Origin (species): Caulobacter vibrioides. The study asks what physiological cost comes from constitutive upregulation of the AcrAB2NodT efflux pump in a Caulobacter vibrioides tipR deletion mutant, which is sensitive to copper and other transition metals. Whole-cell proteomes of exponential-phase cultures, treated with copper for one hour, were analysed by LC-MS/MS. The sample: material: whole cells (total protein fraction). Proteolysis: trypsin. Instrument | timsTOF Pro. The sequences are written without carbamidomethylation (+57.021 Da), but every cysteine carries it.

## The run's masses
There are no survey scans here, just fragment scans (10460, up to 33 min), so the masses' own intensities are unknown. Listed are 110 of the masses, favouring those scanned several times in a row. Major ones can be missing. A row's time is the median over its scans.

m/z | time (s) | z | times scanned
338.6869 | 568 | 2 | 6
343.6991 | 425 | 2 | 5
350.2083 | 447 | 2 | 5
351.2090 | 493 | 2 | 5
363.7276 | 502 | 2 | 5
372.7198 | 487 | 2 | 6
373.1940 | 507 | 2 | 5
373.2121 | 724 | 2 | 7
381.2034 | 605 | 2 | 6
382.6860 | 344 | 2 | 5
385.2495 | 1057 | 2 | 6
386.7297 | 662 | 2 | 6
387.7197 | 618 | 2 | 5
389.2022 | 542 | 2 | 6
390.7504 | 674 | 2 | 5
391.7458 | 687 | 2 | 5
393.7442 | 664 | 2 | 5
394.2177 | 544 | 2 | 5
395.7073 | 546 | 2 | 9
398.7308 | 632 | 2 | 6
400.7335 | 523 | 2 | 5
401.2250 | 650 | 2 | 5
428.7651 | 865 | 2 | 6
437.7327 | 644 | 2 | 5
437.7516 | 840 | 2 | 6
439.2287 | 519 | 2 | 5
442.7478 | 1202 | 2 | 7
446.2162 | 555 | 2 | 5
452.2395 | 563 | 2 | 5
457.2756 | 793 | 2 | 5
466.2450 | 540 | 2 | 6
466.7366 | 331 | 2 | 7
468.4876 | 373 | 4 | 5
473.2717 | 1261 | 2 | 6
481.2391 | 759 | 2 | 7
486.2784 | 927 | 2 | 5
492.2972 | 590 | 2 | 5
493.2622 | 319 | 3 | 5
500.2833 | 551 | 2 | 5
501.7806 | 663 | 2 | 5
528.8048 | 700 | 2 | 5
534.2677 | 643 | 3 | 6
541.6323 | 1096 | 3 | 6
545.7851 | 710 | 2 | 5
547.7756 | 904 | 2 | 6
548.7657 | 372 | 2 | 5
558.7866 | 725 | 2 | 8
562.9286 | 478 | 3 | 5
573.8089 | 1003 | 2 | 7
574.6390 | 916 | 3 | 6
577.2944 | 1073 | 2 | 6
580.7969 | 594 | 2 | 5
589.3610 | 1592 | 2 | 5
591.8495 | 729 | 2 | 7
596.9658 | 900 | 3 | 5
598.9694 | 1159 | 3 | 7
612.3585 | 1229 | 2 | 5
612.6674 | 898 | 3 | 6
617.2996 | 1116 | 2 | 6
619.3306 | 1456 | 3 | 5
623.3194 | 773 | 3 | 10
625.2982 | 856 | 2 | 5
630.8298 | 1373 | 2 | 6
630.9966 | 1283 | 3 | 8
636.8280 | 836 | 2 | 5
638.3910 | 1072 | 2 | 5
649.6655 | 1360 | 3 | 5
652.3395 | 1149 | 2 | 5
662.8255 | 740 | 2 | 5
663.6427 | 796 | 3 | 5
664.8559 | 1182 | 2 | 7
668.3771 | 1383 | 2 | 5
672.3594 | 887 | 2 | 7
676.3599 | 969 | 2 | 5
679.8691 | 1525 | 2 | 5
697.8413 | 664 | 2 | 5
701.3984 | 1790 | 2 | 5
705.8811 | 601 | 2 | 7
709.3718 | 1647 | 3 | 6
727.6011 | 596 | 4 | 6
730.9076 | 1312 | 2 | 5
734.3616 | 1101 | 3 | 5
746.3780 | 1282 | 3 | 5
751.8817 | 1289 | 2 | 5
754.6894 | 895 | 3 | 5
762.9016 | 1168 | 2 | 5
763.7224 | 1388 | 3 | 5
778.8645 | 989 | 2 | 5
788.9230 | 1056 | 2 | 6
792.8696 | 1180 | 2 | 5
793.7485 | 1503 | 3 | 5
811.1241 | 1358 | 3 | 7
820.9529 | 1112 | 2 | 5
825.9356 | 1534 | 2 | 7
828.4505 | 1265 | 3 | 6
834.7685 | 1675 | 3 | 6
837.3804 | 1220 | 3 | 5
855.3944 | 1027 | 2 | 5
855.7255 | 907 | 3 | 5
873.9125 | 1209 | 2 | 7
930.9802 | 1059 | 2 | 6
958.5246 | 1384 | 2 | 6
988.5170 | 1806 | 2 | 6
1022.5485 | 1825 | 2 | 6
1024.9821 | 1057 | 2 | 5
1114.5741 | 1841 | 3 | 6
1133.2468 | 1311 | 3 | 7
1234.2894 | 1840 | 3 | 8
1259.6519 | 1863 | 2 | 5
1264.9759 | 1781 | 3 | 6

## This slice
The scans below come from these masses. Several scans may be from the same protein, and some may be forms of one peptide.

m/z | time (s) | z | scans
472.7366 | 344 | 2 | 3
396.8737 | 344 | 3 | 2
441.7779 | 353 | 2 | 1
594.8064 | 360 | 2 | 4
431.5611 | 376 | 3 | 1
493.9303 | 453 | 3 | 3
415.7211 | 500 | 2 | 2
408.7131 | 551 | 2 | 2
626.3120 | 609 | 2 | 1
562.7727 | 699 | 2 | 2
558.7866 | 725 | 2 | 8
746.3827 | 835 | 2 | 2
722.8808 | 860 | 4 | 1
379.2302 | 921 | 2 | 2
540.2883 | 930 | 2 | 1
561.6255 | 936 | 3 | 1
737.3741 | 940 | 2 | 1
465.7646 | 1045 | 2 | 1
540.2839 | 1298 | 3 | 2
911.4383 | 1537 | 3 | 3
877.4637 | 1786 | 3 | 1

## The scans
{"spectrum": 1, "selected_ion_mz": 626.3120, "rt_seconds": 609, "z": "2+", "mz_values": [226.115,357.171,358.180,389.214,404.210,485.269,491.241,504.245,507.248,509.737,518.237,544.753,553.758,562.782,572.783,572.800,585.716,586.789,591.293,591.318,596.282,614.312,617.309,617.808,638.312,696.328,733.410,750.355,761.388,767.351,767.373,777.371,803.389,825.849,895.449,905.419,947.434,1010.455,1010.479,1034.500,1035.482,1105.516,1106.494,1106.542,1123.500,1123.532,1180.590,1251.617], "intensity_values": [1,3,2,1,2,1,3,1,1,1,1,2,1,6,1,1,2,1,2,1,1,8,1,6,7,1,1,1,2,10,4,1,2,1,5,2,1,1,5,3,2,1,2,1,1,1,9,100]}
Fragment ions: {"1251.617": "parent", "767.351": "y7", "1180.590": "y11", "614.312": "b6", "638.312": "y6", "617.808": "parent-NH3^2+", "895.449": "y8", "1010.479": "y9", "357.171": "b4", "491.241": "y5", "761.388": "b7", "905.419": "b9", "404.210": "y4", "544.753": "b11-NH3^2+", "485.269": "b5", "617.309": "parent-H2O^2+", "1105.516": "b11", "1106.542": "y10-NH3"}
Proposed peptide: AGLDKEFSGEAK
Certainty: 0.99

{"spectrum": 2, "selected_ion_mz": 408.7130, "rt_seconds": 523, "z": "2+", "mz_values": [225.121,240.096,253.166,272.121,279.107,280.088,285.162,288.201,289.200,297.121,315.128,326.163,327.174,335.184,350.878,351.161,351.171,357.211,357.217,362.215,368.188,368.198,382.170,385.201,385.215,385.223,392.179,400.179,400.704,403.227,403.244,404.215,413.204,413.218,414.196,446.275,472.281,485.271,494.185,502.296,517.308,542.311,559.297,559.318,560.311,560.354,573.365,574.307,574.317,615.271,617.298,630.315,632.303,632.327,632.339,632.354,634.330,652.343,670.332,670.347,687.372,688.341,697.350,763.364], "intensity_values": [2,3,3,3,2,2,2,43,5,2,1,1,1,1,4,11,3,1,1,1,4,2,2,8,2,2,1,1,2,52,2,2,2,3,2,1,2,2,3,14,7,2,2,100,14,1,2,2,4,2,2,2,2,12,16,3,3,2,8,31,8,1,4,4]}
Fragment ions: {"559.318": "y5", "403.227": "y3", "288.201": "y2", "670.347": "y6-NH3", "502.296": "y4", "687.372": "y6", "272.121": "int(GVD)", "240.096": "b2-H2O", "385.215": "y3-H2O", "297.121": "b3-H2O", "485.271": "y4-NH3", "414.196": "b4", "335.184": "y6-H2O^2+", "315.128": "b3", "400.179": "int(QGVD)"}
Proposed peptide: EQGVDLR
Certainty: 0.99

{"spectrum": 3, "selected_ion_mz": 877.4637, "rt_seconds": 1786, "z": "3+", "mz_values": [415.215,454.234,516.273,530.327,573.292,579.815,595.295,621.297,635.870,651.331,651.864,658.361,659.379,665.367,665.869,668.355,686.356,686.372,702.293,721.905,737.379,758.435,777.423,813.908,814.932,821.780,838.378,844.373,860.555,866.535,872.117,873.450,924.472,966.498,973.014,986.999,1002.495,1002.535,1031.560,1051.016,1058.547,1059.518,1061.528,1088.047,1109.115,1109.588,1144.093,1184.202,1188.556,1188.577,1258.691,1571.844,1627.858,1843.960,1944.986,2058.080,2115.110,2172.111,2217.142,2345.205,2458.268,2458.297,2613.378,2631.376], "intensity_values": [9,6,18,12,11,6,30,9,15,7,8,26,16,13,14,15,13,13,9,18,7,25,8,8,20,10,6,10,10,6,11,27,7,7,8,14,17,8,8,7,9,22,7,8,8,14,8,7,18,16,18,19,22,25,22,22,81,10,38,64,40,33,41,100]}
Fragment ions: {"2115.110": "y20", "2345.205": "y22", "2458.297": "y23", "758.435": "y7", "1843.960": "y17", "1944.986": "y18", "2058.080": "y19", "1059.518": "y10", "814.932": "b16^2+", "1571.844": "b15", "516.273": "b5", "1258.691": "b12", "721.905": "b14^2+", "1002.495": "y9", "659.379": "y6", "1188.577": "y11", "668.355": "b7-H2O", "665.869": "b13^2+ isotope", "686.372": "b7", "665.367": "b13^2+", "530.327": "y5", "573.292": "b6", "2172.111": "b21", "415.215": "b4", "973.014": "y18^2+", "777.423": "b15-H2O^2+", "1051.016": "b20^2+", "737.379": "y14^2+", "651.331": "y12^2+"}
Proposed peptide: TAIETGITELKTALEGEDVEAIQAK
Certainty: 0.99

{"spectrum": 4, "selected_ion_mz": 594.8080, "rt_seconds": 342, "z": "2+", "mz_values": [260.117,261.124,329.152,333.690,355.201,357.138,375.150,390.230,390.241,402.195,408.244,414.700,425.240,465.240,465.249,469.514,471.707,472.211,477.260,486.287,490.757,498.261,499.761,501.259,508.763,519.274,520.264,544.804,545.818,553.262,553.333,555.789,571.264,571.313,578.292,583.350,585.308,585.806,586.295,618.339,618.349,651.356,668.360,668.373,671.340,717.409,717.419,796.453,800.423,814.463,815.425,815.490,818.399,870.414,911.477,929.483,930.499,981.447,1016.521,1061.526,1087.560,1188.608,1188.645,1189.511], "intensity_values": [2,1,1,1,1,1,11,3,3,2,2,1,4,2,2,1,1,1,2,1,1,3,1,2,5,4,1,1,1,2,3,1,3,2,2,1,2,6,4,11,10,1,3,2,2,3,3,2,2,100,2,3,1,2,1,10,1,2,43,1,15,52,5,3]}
Fragment ions: {"814.463": "y7", "1188.608": "parent", "1016.521": "y9", "1087.560": "y10", "375.150": "b4", "929.483": "y8", "618.349": "y5", "585.806": "parent-H2O^2+", "508.763": "y9^2+", "586.295": "parent-NH3^2+", "519.274": "y4", "425.240": "int(PVVE)", "717.409": "y6", "571.264": "b6", "668.360": "int(PVVEKD)", "553.333": "int(PVVEK)", "390.230": "y3", "553.262": "b6-H2O", "465.249": "y8^2+", "501.259": "y4-H2O", "796.453": "y7-H2O", "357.138": "b4-H2O", "911.477": "y8-H2O", "499.761": "y9-H2O^2+"}
Proposed peptide: TASDPVVEKDK
Certainty: 0.99

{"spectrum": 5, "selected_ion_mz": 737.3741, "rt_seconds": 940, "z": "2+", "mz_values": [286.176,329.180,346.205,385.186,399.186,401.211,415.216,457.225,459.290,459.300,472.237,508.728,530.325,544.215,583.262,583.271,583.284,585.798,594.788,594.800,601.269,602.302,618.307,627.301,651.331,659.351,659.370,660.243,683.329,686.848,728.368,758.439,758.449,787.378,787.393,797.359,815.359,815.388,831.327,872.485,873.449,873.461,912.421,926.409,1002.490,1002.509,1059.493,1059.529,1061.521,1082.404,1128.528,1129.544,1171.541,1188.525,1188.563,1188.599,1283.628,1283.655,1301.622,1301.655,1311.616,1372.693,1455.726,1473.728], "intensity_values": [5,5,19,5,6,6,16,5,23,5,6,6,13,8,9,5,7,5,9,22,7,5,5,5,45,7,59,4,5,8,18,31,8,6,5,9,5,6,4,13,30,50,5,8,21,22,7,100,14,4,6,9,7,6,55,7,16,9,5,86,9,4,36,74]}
Against scan 3, this peptide measures about 1156.64 Da lighter. Recurring here: that scan's b4, y5, y6, y7, y9, y10, y11 and y12^2+. Moved by the same mass: scan 3's y23 to 1301.655 (y12 here).
Fragment ions: {"1059.529": "y10", "1301.655": "y12", "1473.728": "parent", "659.370": "y6", "1188.563": "y11", "873.461": "y8", "651.331": "y12^2+", "758.439": "y7", "459.290": "y4", "1002.509": "y9", "346.205": "y3", "728.368": "parent-H2O^2+", "415.216": "b4", "530.325": "y5", "1283.655": "y12-H2O", "594.788": "y11^2+", "797.359": "b8-H2O", "686.848": "y13^2+", "926.409": "b9-H2O", "1171.541": "y11-NH3", "472.237": "b5", "787.378": "a8", "815.388": "b8", "1128.528": "b11", "583.271": "b6-H2O", "286.176": "b3", "329.180": "y3-NH3", "1372.693": "y13"}
Proposed peptide: TALEGEDVEAIQAK
Certainty: 0.99

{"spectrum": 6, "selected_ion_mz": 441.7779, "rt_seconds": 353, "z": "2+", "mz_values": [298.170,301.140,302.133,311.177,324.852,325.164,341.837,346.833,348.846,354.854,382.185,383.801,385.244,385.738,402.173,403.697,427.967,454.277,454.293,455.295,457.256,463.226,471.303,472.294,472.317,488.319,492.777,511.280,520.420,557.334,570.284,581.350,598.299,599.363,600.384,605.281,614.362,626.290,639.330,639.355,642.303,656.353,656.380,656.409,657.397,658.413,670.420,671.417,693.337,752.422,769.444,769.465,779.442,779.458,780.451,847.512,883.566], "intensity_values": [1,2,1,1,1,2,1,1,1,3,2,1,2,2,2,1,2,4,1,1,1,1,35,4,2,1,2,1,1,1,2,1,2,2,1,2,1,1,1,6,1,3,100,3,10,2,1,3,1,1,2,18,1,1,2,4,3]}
Fragment ions: {"656.380": "y6", "471.303": "y4", "769.465": "y7", "639.355": "y6-NH3", "454.277": "y4-NH3", "385.244": "y7^2+", "599.363": "y5"}
Proposed peptide: LIGQPAKR
Certainty: 0.99

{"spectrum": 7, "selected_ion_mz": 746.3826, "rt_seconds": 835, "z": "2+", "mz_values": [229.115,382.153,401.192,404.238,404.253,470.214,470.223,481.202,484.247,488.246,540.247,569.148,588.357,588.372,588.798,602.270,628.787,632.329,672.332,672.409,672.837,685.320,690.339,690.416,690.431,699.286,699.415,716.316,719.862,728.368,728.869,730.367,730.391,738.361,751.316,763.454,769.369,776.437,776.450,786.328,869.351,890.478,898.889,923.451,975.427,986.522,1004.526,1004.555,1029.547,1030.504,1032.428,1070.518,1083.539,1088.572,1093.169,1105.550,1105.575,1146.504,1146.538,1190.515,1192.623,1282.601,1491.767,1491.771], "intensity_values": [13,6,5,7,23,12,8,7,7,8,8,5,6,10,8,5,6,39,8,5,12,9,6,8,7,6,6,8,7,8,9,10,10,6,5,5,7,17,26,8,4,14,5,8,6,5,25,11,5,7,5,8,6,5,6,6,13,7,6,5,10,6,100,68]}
Fragment ions: {"632.329": "y13^2+", "776.450": "y8", "1004.526": "y10", "404.253": "y4", "890.478": "y9", "229.115": "b2", "1105.575": "y11", "588.372": "y6", "1192.623": "y12", "1070.518": "b11-H2O", "716.316": "b7", "470.223": "b5-H2O", "786.328": "b8-NH3", "975.427": "b10", "699.286": "b7-NH3", "602.270": "b6", "1088.572": "y11-NH3", "986.522": "y10-H2O"}
Proposed peptide: LDASTNNSTAIGLSK
Certainty: 0.99

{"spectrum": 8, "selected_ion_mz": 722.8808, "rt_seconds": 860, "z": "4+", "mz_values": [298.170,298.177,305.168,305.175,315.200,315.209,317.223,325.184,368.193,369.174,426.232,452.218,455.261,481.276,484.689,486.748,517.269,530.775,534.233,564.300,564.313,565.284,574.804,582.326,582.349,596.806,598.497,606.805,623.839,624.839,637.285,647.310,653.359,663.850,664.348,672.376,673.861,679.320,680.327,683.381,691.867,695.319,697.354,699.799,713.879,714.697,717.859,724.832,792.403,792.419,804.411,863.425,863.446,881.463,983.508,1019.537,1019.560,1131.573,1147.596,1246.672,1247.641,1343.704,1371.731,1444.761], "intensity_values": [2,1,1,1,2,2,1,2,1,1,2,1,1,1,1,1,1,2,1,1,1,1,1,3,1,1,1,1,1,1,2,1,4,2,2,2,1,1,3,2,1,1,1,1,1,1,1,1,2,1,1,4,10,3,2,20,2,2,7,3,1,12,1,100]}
Fragment ions: no assignments
Proposed peptide: unknown
Several fragments fit a peptide of similar m/z: TPVQGVALDTSASAK, 2+, precursor 722.88. Ions: b3 298.177, b4 426.232, y6 564.300, b6 582.326, b7 653.359, y9 863.446, y11 1019.537, y12 1147.596

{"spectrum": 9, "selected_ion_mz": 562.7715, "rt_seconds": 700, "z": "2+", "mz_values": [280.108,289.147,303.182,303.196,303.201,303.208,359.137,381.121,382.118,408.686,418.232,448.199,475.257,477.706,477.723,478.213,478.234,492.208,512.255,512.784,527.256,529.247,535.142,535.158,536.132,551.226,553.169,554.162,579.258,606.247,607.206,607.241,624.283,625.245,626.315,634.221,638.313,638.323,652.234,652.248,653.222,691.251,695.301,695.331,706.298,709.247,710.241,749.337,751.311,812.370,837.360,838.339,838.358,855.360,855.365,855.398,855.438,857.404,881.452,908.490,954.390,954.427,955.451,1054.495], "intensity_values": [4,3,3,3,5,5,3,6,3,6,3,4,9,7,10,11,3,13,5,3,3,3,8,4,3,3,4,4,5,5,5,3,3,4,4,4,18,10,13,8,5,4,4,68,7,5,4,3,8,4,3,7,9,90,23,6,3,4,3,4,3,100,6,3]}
Fragment ions: {"954.427": "y9", "695.331": "y7", "855.365": "y8", "638.313": "y6", "477.723": "y9^2+", "475.257": "y5", "838.339": "y8-NH3", "381.121": "int(CGY)", "303.201": "y3", "527.256": "y10^2+", "418.232": "y4", "837.360": "y8-H2O"}
Proposed peptide: AVVCGYGDVGK
Certainty: 0.99

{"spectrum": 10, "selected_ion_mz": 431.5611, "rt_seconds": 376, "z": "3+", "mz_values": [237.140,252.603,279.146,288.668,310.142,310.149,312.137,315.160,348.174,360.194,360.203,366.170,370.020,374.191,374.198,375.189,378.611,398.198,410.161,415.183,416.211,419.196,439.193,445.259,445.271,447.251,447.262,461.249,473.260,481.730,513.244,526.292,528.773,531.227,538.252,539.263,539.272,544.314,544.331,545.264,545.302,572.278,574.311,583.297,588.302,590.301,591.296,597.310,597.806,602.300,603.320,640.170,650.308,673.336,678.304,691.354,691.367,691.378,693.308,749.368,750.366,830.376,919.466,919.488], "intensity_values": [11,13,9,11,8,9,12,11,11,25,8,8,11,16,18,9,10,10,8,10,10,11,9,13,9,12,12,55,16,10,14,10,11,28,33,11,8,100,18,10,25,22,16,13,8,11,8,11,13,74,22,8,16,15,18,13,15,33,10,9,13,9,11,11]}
Fragment ions: {"544.314": "y5", "602.300": "b5", "691.378": "y6", "473.260": "b4", "374.191": "b3", "574.311": "a5", "513.244": "int(HVEF)", "447.251": "y4", "528.773": "y9^2+", "919.488": "y8", "597.310": "y10^2+", "526.292": "y5-H2O", "749.368": "b6", "375.189": "b6^2+", "588.302": "y10-H2O^2+"}
Proposed peptide: VHHVEFPDGKK
Certainty: 0.99

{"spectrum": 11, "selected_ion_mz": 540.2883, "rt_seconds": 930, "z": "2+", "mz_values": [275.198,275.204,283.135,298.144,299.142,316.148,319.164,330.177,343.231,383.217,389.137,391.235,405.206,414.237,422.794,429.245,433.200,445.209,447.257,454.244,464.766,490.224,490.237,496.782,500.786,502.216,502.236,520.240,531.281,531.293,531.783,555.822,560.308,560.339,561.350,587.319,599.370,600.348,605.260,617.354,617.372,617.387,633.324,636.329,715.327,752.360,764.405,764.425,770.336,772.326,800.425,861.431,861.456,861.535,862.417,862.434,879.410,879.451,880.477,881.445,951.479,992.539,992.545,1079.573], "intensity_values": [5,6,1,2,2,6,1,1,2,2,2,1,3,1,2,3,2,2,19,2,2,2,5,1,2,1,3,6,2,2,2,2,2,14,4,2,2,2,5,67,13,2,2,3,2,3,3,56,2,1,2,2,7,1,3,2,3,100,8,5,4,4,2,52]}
Fragment ions: {"879.451": "y8", "617.354": "y6", "764.425": "y7", "1079.573": "parent", "447.257": "y4", "560.339": "y5", "861.456": "y8-H2O", "520.240": "b5", "275.204": "y2", "316.148": "b3", "992.539": "y9", "502.236": "b5-H2O", "429.245": "y4-H2O", "531.783": "parent-NH3^2+", "862.434": "y8-NH3", "633.324": "b6", "445.209": "b4-H2O", "531.281": "parent-H2O^2+", "298.144": "b3-H2O", "496.782": "y9^2+", "414.237": "int(IGDK)"}
Proposed peptide: SLDFGIGDKK
Certainty: 0.99

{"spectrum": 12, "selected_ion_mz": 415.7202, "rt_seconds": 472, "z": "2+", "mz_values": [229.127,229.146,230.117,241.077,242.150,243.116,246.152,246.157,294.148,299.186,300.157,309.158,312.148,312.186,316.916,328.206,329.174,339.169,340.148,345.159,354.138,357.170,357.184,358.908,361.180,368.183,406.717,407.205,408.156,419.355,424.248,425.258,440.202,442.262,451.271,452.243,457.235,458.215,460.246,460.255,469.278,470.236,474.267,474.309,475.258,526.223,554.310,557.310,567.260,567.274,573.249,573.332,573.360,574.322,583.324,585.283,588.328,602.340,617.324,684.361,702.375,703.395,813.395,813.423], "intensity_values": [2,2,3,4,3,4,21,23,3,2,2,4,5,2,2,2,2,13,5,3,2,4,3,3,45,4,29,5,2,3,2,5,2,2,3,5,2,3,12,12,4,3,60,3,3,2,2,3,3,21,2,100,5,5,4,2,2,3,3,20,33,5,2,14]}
Fragment ions: {"573.332": "y5", "474.267": "y4", "361.180": "y3", "702.375": "y6", "406.717": "parent-H2O^2+", "246.157": "y2", "567.274": "b5-H2O", "684.361": "y6-H2O", "339.169": "b3-H2O", "340.148": "b3-NH3", "407.205": "parent-NH3^2+", "452.243": "b4-H2O", "241.077": "b2-NH3", "357.184": "b3", "230.117": "a2", "229.127": "y2-NH3", "457.235": "y4-NH3", "585.283": "b5", "300.157": "int(IDA)"}
Proposed peptide: QEVIDAR
Certainty: 0.99

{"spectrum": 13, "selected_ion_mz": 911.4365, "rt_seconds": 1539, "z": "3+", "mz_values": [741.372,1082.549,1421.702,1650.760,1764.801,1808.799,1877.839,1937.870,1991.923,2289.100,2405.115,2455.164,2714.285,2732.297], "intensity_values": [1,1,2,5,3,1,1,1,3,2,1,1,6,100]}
Fragment ions: {"2732.297": "parent", "1650.760": "y14", "1764.801": "y15", "1991.923": "y17", "1421.702": "b13", "2289.100": "y20", "2455.164": "b22", "1808.799": "b16", "741.372": "b7", "1082.549": "b10", "1937.870": "b17"}
Proposed peptide: AEKDPSILNNPQNEEEEALYAVMK
Certainty: 0.90

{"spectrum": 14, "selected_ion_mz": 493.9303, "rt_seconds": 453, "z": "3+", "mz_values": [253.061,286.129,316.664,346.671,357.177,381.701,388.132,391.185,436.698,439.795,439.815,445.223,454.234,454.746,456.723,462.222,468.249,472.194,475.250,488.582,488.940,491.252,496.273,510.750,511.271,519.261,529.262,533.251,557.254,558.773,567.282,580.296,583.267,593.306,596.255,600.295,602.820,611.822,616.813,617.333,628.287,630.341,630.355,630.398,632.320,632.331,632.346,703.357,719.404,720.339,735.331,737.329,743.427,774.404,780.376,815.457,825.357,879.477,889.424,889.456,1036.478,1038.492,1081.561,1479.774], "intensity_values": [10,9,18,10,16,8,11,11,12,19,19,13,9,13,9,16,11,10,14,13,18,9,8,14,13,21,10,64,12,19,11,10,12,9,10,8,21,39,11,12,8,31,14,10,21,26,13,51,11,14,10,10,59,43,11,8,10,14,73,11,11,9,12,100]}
Fragment ions: {"1479.774": "parent", "743.427": "y7", "611.822": "y12^2+", "630.341": "y6", "602.820": "y12-H2O^2+", "558.773": "b11-NH3^2+", "445.223": "b9-H2O^2+", "583.267": "b6-NH3", "616.813": "b12^2+", "889.456": "b9-H2O", "567.282": "b11^2+", "529.262": "b5", "454.234": "b9^2+", "600.295": "b6"}
Proposed peptide: KEAAEAHLGEPVTK
Certainty: 0.99

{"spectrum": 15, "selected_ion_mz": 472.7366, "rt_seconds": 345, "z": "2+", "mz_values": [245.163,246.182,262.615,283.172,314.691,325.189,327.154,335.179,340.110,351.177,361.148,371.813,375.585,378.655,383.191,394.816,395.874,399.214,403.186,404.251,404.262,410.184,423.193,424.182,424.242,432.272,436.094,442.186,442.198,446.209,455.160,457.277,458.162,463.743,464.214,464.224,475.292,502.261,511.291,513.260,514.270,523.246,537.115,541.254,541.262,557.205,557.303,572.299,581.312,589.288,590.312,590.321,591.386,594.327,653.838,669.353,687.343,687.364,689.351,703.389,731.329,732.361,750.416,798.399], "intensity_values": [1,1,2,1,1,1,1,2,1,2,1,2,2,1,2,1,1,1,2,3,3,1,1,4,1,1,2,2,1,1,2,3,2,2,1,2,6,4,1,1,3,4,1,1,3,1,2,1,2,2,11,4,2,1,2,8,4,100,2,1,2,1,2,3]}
Fragment ions: {"687.364": "y7", "590.312": "y6", "669.353": "y7-H2O", "475.292": "y5", "404.251": "y4", "798.399": "y8-NH3", "457.277": "y5-H2O", "541.262": "int(PDAGTV)", "335.179": "y7-H2O^2+", "464.224": "parent-NH3^2+", "572.299": "y6-H2O", "246.182": "y2", "399.214": "y8-H2O^2+"}
Proposed peptide: EQPDAGTVK
Certainty: 0.99

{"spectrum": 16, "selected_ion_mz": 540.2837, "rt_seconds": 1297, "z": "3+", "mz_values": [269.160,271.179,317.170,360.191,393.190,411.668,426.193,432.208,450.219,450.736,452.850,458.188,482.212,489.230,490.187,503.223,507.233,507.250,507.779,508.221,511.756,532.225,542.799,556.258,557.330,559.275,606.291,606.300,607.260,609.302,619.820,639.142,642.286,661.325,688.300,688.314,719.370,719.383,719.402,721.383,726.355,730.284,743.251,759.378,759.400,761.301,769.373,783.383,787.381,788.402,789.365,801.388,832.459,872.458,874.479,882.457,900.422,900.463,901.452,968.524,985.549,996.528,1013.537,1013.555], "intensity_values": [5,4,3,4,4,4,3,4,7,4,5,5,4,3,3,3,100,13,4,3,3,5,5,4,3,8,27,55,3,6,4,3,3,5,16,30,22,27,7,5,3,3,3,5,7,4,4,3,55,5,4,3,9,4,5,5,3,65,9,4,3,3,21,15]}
Fragment ions: {"507.233": "y5", "900.463": "b8", "606.300": "y6", "787.381": "b7", "688.314": "b6", "719.383": "y7", "1013.555": "b9", "832.459": "y8", "559.275": "b5", "882.457": "b8-H2O", "393.190": "y3", "769.373": "b7-H2O", "360.191": "y7^2+", "450.736": "b8^2+", "985.549": "a9", "996.528": "b9-NH3"}
Proposed peptide: KSDIDEVILVGGMSR
Certainty: 0.99

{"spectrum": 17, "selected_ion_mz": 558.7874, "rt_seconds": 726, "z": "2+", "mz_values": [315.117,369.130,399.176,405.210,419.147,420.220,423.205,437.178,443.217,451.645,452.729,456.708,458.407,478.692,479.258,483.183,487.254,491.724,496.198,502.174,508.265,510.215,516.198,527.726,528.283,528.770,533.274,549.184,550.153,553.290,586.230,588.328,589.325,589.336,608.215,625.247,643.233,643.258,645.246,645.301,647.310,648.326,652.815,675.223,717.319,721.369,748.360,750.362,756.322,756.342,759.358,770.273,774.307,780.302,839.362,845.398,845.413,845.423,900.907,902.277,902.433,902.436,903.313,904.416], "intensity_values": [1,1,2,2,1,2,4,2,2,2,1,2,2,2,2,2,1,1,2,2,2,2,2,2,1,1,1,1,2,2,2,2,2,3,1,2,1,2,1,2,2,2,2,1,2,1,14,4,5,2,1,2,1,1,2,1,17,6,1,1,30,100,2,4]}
Fragment ions: {"902.436": "y8", "748.360": "y6", "845.423": "y7", "423.205": "y7^2+", "443.217": "y8-NH3^2+", "586.230": "int(PCEQA)", "588.328": "y5", "508.265": "y9^2+", "839.362": "b8-H2O"}
Proposed peptide: TIGPCEQALK
Certainty: 0.99

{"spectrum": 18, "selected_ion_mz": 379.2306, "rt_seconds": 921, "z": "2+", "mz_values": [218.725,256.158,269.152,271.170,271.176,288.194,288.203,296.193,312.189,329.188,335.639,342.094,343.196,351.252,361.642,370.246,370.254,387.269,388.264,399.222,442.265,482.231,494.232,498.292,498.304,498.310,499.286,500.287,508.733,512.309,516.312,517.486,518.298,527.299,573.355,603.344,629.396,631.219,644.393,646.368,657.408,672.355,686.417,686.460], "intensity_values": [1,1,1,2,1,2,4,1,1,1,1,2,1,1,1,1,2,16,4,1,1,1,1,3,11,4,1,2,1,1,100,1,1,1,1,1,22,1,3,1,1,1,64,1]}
Fragment ions: {"516.312": "y4", "686.417": "y6", "629.396": "y5", "387.269": "y3", "498.304": "y4-H2O", "288.203": "y2", "370.246": "y3-NH3", "499.286": "y4-NH3", "271.176": "y2-NH3", "399.222": "int(GLEV)"}
Proposed peptide: AGLEVLR
Certainty: 0.99

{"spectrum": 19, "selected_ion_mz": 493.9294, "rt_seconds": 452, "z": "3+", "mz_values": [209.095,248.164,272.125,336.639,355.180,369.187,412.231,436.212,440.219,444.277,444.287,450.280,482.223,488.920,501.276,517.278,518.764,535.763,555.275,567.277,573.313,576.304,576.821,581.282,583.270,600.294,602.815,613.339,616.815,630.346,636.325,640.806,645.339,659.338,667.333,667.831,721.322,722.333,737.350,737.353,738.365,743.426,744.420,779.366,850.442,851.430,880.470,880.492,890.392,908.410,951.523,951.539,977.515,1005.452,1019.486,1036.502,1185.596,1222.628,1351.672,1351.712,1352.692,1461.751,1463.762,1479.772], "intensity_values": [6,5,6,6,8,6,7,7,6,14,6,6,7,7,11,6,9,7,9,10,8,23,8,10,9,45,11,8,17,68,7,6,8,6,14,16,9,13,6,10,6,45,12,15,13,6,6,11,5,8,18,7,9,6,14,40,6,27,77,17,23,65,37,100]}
Same precursor as scan 14 and at about the same time. Recurring here: scan 14's b6, b11^2+, b12^2+, y6 and y7.
Fragment ions: {"1479.772": "parent", "1351.672": "y13", "630.346": "y6", "743.426": "y7", "600.294": "b6", "1036.502": "b10", "1222.628": "y12", "576.304": "y11^2+", "951.523": "y9", "616.815": "b12^2+", "667.831": "y13-NH3^2+", "1019.486": "b10-NH3", "444.277": "y4", "667.333": "b13^2+", "850.442": "b8", "602.815": "y12-H2O^2+", "880.492": "y8", "737.353": "b7", "567.277": "b11^2+", "518.764": "b10^2+", "583.270": "b6-NH3", "573.313": "y5", "369.187": "b7^2+", "272.125": "int(EAA)", "248.164": "y2"}
Proposed peptide: KEAAEAHLGEPVTK
Certainty: 0.99

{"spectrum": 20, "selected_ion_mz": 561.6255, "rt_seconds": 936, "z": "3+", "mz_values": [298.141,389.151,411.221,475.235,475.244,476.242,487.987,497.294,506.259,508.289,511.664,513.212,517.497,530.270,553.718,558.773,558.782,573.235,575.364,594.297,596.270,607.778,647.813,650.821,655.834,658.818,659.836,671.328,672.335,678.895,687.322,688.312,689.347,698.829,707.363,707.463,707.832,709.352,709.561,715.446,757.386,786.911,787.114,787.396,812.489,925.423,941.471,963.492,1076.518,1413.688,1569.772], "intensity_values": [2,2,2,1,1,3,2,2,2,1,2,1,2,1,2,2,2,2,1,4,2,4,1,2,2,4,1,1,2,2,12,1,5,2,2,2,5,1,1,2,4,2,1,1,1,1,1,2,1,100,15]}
Fragment ions: {"1413.688": "y12", "1569.772": "y14", "687.322": "y5", "594.297": "y10^2+", "658.818": "y11^2+", "698.829": "y12-NH3^2+", "558.782": "y9^2+", "707.363": "y12^2+", "298.141": "int(PEA)", "573.235": "y4-NH3", "475.244": "y3", "530.270": "y8^2+", "513.212": "int(PDHY)"}
Proposed peptide: IGVPEAGPFKPDHYR
Certainty: 0.99

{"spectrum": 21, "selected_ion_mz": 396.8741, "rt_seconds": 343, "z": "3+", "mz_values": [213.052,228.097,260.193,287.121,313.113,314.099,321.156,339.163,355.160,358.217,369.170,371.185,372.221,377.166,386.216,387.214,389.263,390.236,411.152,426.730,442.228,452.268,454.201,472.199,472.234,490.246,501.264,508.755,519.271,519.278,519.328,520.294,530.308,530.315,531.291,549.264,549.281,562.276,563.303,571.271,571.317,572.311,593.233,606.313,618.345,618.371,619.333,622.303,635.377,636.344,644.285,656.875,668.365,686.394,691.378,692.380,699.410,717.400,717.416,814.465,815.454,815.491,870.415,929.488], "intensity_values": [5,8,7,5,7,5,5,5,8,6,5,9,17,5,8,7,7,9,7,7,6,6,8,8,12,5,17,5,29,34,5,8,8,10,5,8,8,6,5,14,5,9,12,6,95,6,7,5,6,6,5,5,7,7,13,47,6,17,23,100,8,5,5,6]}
The same neutral mass as scan 4, at another charge and at about the same time. The peaks in common include scan 4's b6, y3, y4, y5, y6, y7 and y8.
Fragment ions: {"814.465": "y7", "618.345": "y5", "519.278": "y4", "717.416": "y6", "501.264": "y4-H2O", "372.221": "y3-H2O", "571.271": "b6", "390.236": "y3", "472.199": "b5", "454.201": "b5-H2O", "668.365": "int(PVVEKD)", "699.410": "y6-H2O", "929.488": "y8"}
Proposed peptide: TASDPVVEKDK
Certainty: 0.99

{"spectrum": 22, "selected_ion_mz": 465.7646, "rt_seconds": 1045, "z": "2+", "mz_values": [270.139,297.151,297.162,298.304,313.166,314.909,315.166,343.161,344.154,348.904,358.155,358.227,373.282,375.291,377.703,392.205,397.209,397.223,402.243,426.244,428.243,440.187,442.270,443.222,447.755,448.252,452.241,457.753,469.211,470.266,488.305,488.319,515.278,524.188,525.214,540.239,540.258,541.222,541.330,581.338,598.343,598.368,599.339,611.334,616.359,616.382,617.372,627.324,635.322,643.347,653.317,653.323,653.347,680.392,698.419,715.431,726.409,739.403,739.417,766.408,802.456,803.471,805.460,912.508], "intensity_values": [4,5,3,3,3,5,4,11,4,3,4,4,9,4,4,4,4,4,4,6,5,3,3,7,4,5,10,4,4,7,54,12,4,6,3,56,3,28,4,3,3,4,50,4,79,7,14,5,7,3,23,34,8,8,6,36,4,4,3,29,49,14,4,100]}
Fragment ions: {"616.359": "y5", "540.239": "b5-H2O", "488.305": "y4", "599.339": "y5-NH3", "802.456": "y7", "715.431": "y6", "653.323": "b6-H2O", "766.408": "b7-H2O", "541.222": "b5-NH3", "343.161": "int(VQD)", "373.282": "y3", "443.222": "b4", "698.419": "y6-NH3", "297.151": "b3-H2O", "315.166": "b3", "358.227": "y6^2+", "598.343": "y5-H2O"}
Proposed peptide: QSVQDLLK
Certainty: 0.99

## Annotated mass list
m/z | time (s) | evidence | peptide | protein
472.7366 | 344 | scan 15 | EQPDAGTVK | ettA
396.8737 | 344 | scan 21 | TASDPVVEKDK | dnaK
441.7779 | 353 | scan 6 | LIGQPAKR | dnaK
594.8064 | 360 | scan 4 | TASDPVVEKDK | dnaK
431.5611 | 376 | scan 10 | VHHVEFPDGKK | ahcY
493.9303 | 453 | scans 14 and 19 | KEAAEAHLGEPVTK | dnaK
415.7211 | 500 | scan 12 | QEVIDAR | ettA
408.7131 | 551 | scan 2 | EQGVDLR | dnaK
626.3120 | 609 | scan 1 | AGLDKEFSGEAK | ettA
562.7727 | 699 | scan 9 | AVVCGYGDVGK | ahcY
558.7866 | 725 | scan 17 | TIGPCEQALK | dnaK
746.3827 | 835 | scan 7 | LDASTNNSTAIGLSK | Phosphonates ABC transporter, periplasmic phosphonates-binding protein (Q9AB69)
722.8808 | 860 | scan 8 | unknown | -
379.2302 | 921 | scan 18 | AGLEVLR | dnaK
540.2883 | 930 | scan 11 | SLDFGIGDKK | Phosphonates ABC transporter, periplasmic phosphonates-binding protein (Q9AB69)
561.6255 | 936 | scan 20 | IGVPEAGPFKPDHYR | ahcY
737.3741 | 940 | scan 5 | TALEGEDVEAIQAK | dnaK
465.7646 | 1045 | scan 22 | QSVQDLLK | Phosphonates ABC transporter, periplasmic phosphonates-binding protein (Q9AB69)
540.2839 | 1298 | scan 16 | KSDIDEVILVGGMSR | dnaK
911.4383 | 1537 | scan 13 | AEKDPSILNNPQNEEEEALYAVMK | ahcY
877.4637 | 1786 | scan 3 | TAIETGITELKTALEGEDVEAIQAK | dnaK

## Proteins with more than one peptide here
- Scans 1, 12 and 15: 3 peptides of Energy-dependent translational throttle protein EttA (ettA, Q9A6E6). These scans cover residues 54-65, 127-133 and 373-381 of its 555 residues.
- Scans 2, 3, 4, 5, 6, 14, 16, 17, 18, 19 and 21: 9 peptides of Chaperone protein DnaK (dnaK, P20442). These scans cover residues 49-56, 76-86, 124-137, 161-167, 242-248, 311-320, 326-340 and 558-582 of its 631 residues.
- Scans 7, 11 and 22: 3 peptides of Phosphonates ABC transporter, periplasmic phosphonates-binding protein (CC_0362, Q9AB69). These scans cover residues 134-141, 145-154 and 198-212 of its 341 residues.
- Scans 9, 10, 13 and 20: 4 peptides of Adenosylhomocysteinase (ahcY, Q9ABH0). These scans cover residues 143-166, 249-259, 356-366 and 448-462 of its 463 residues.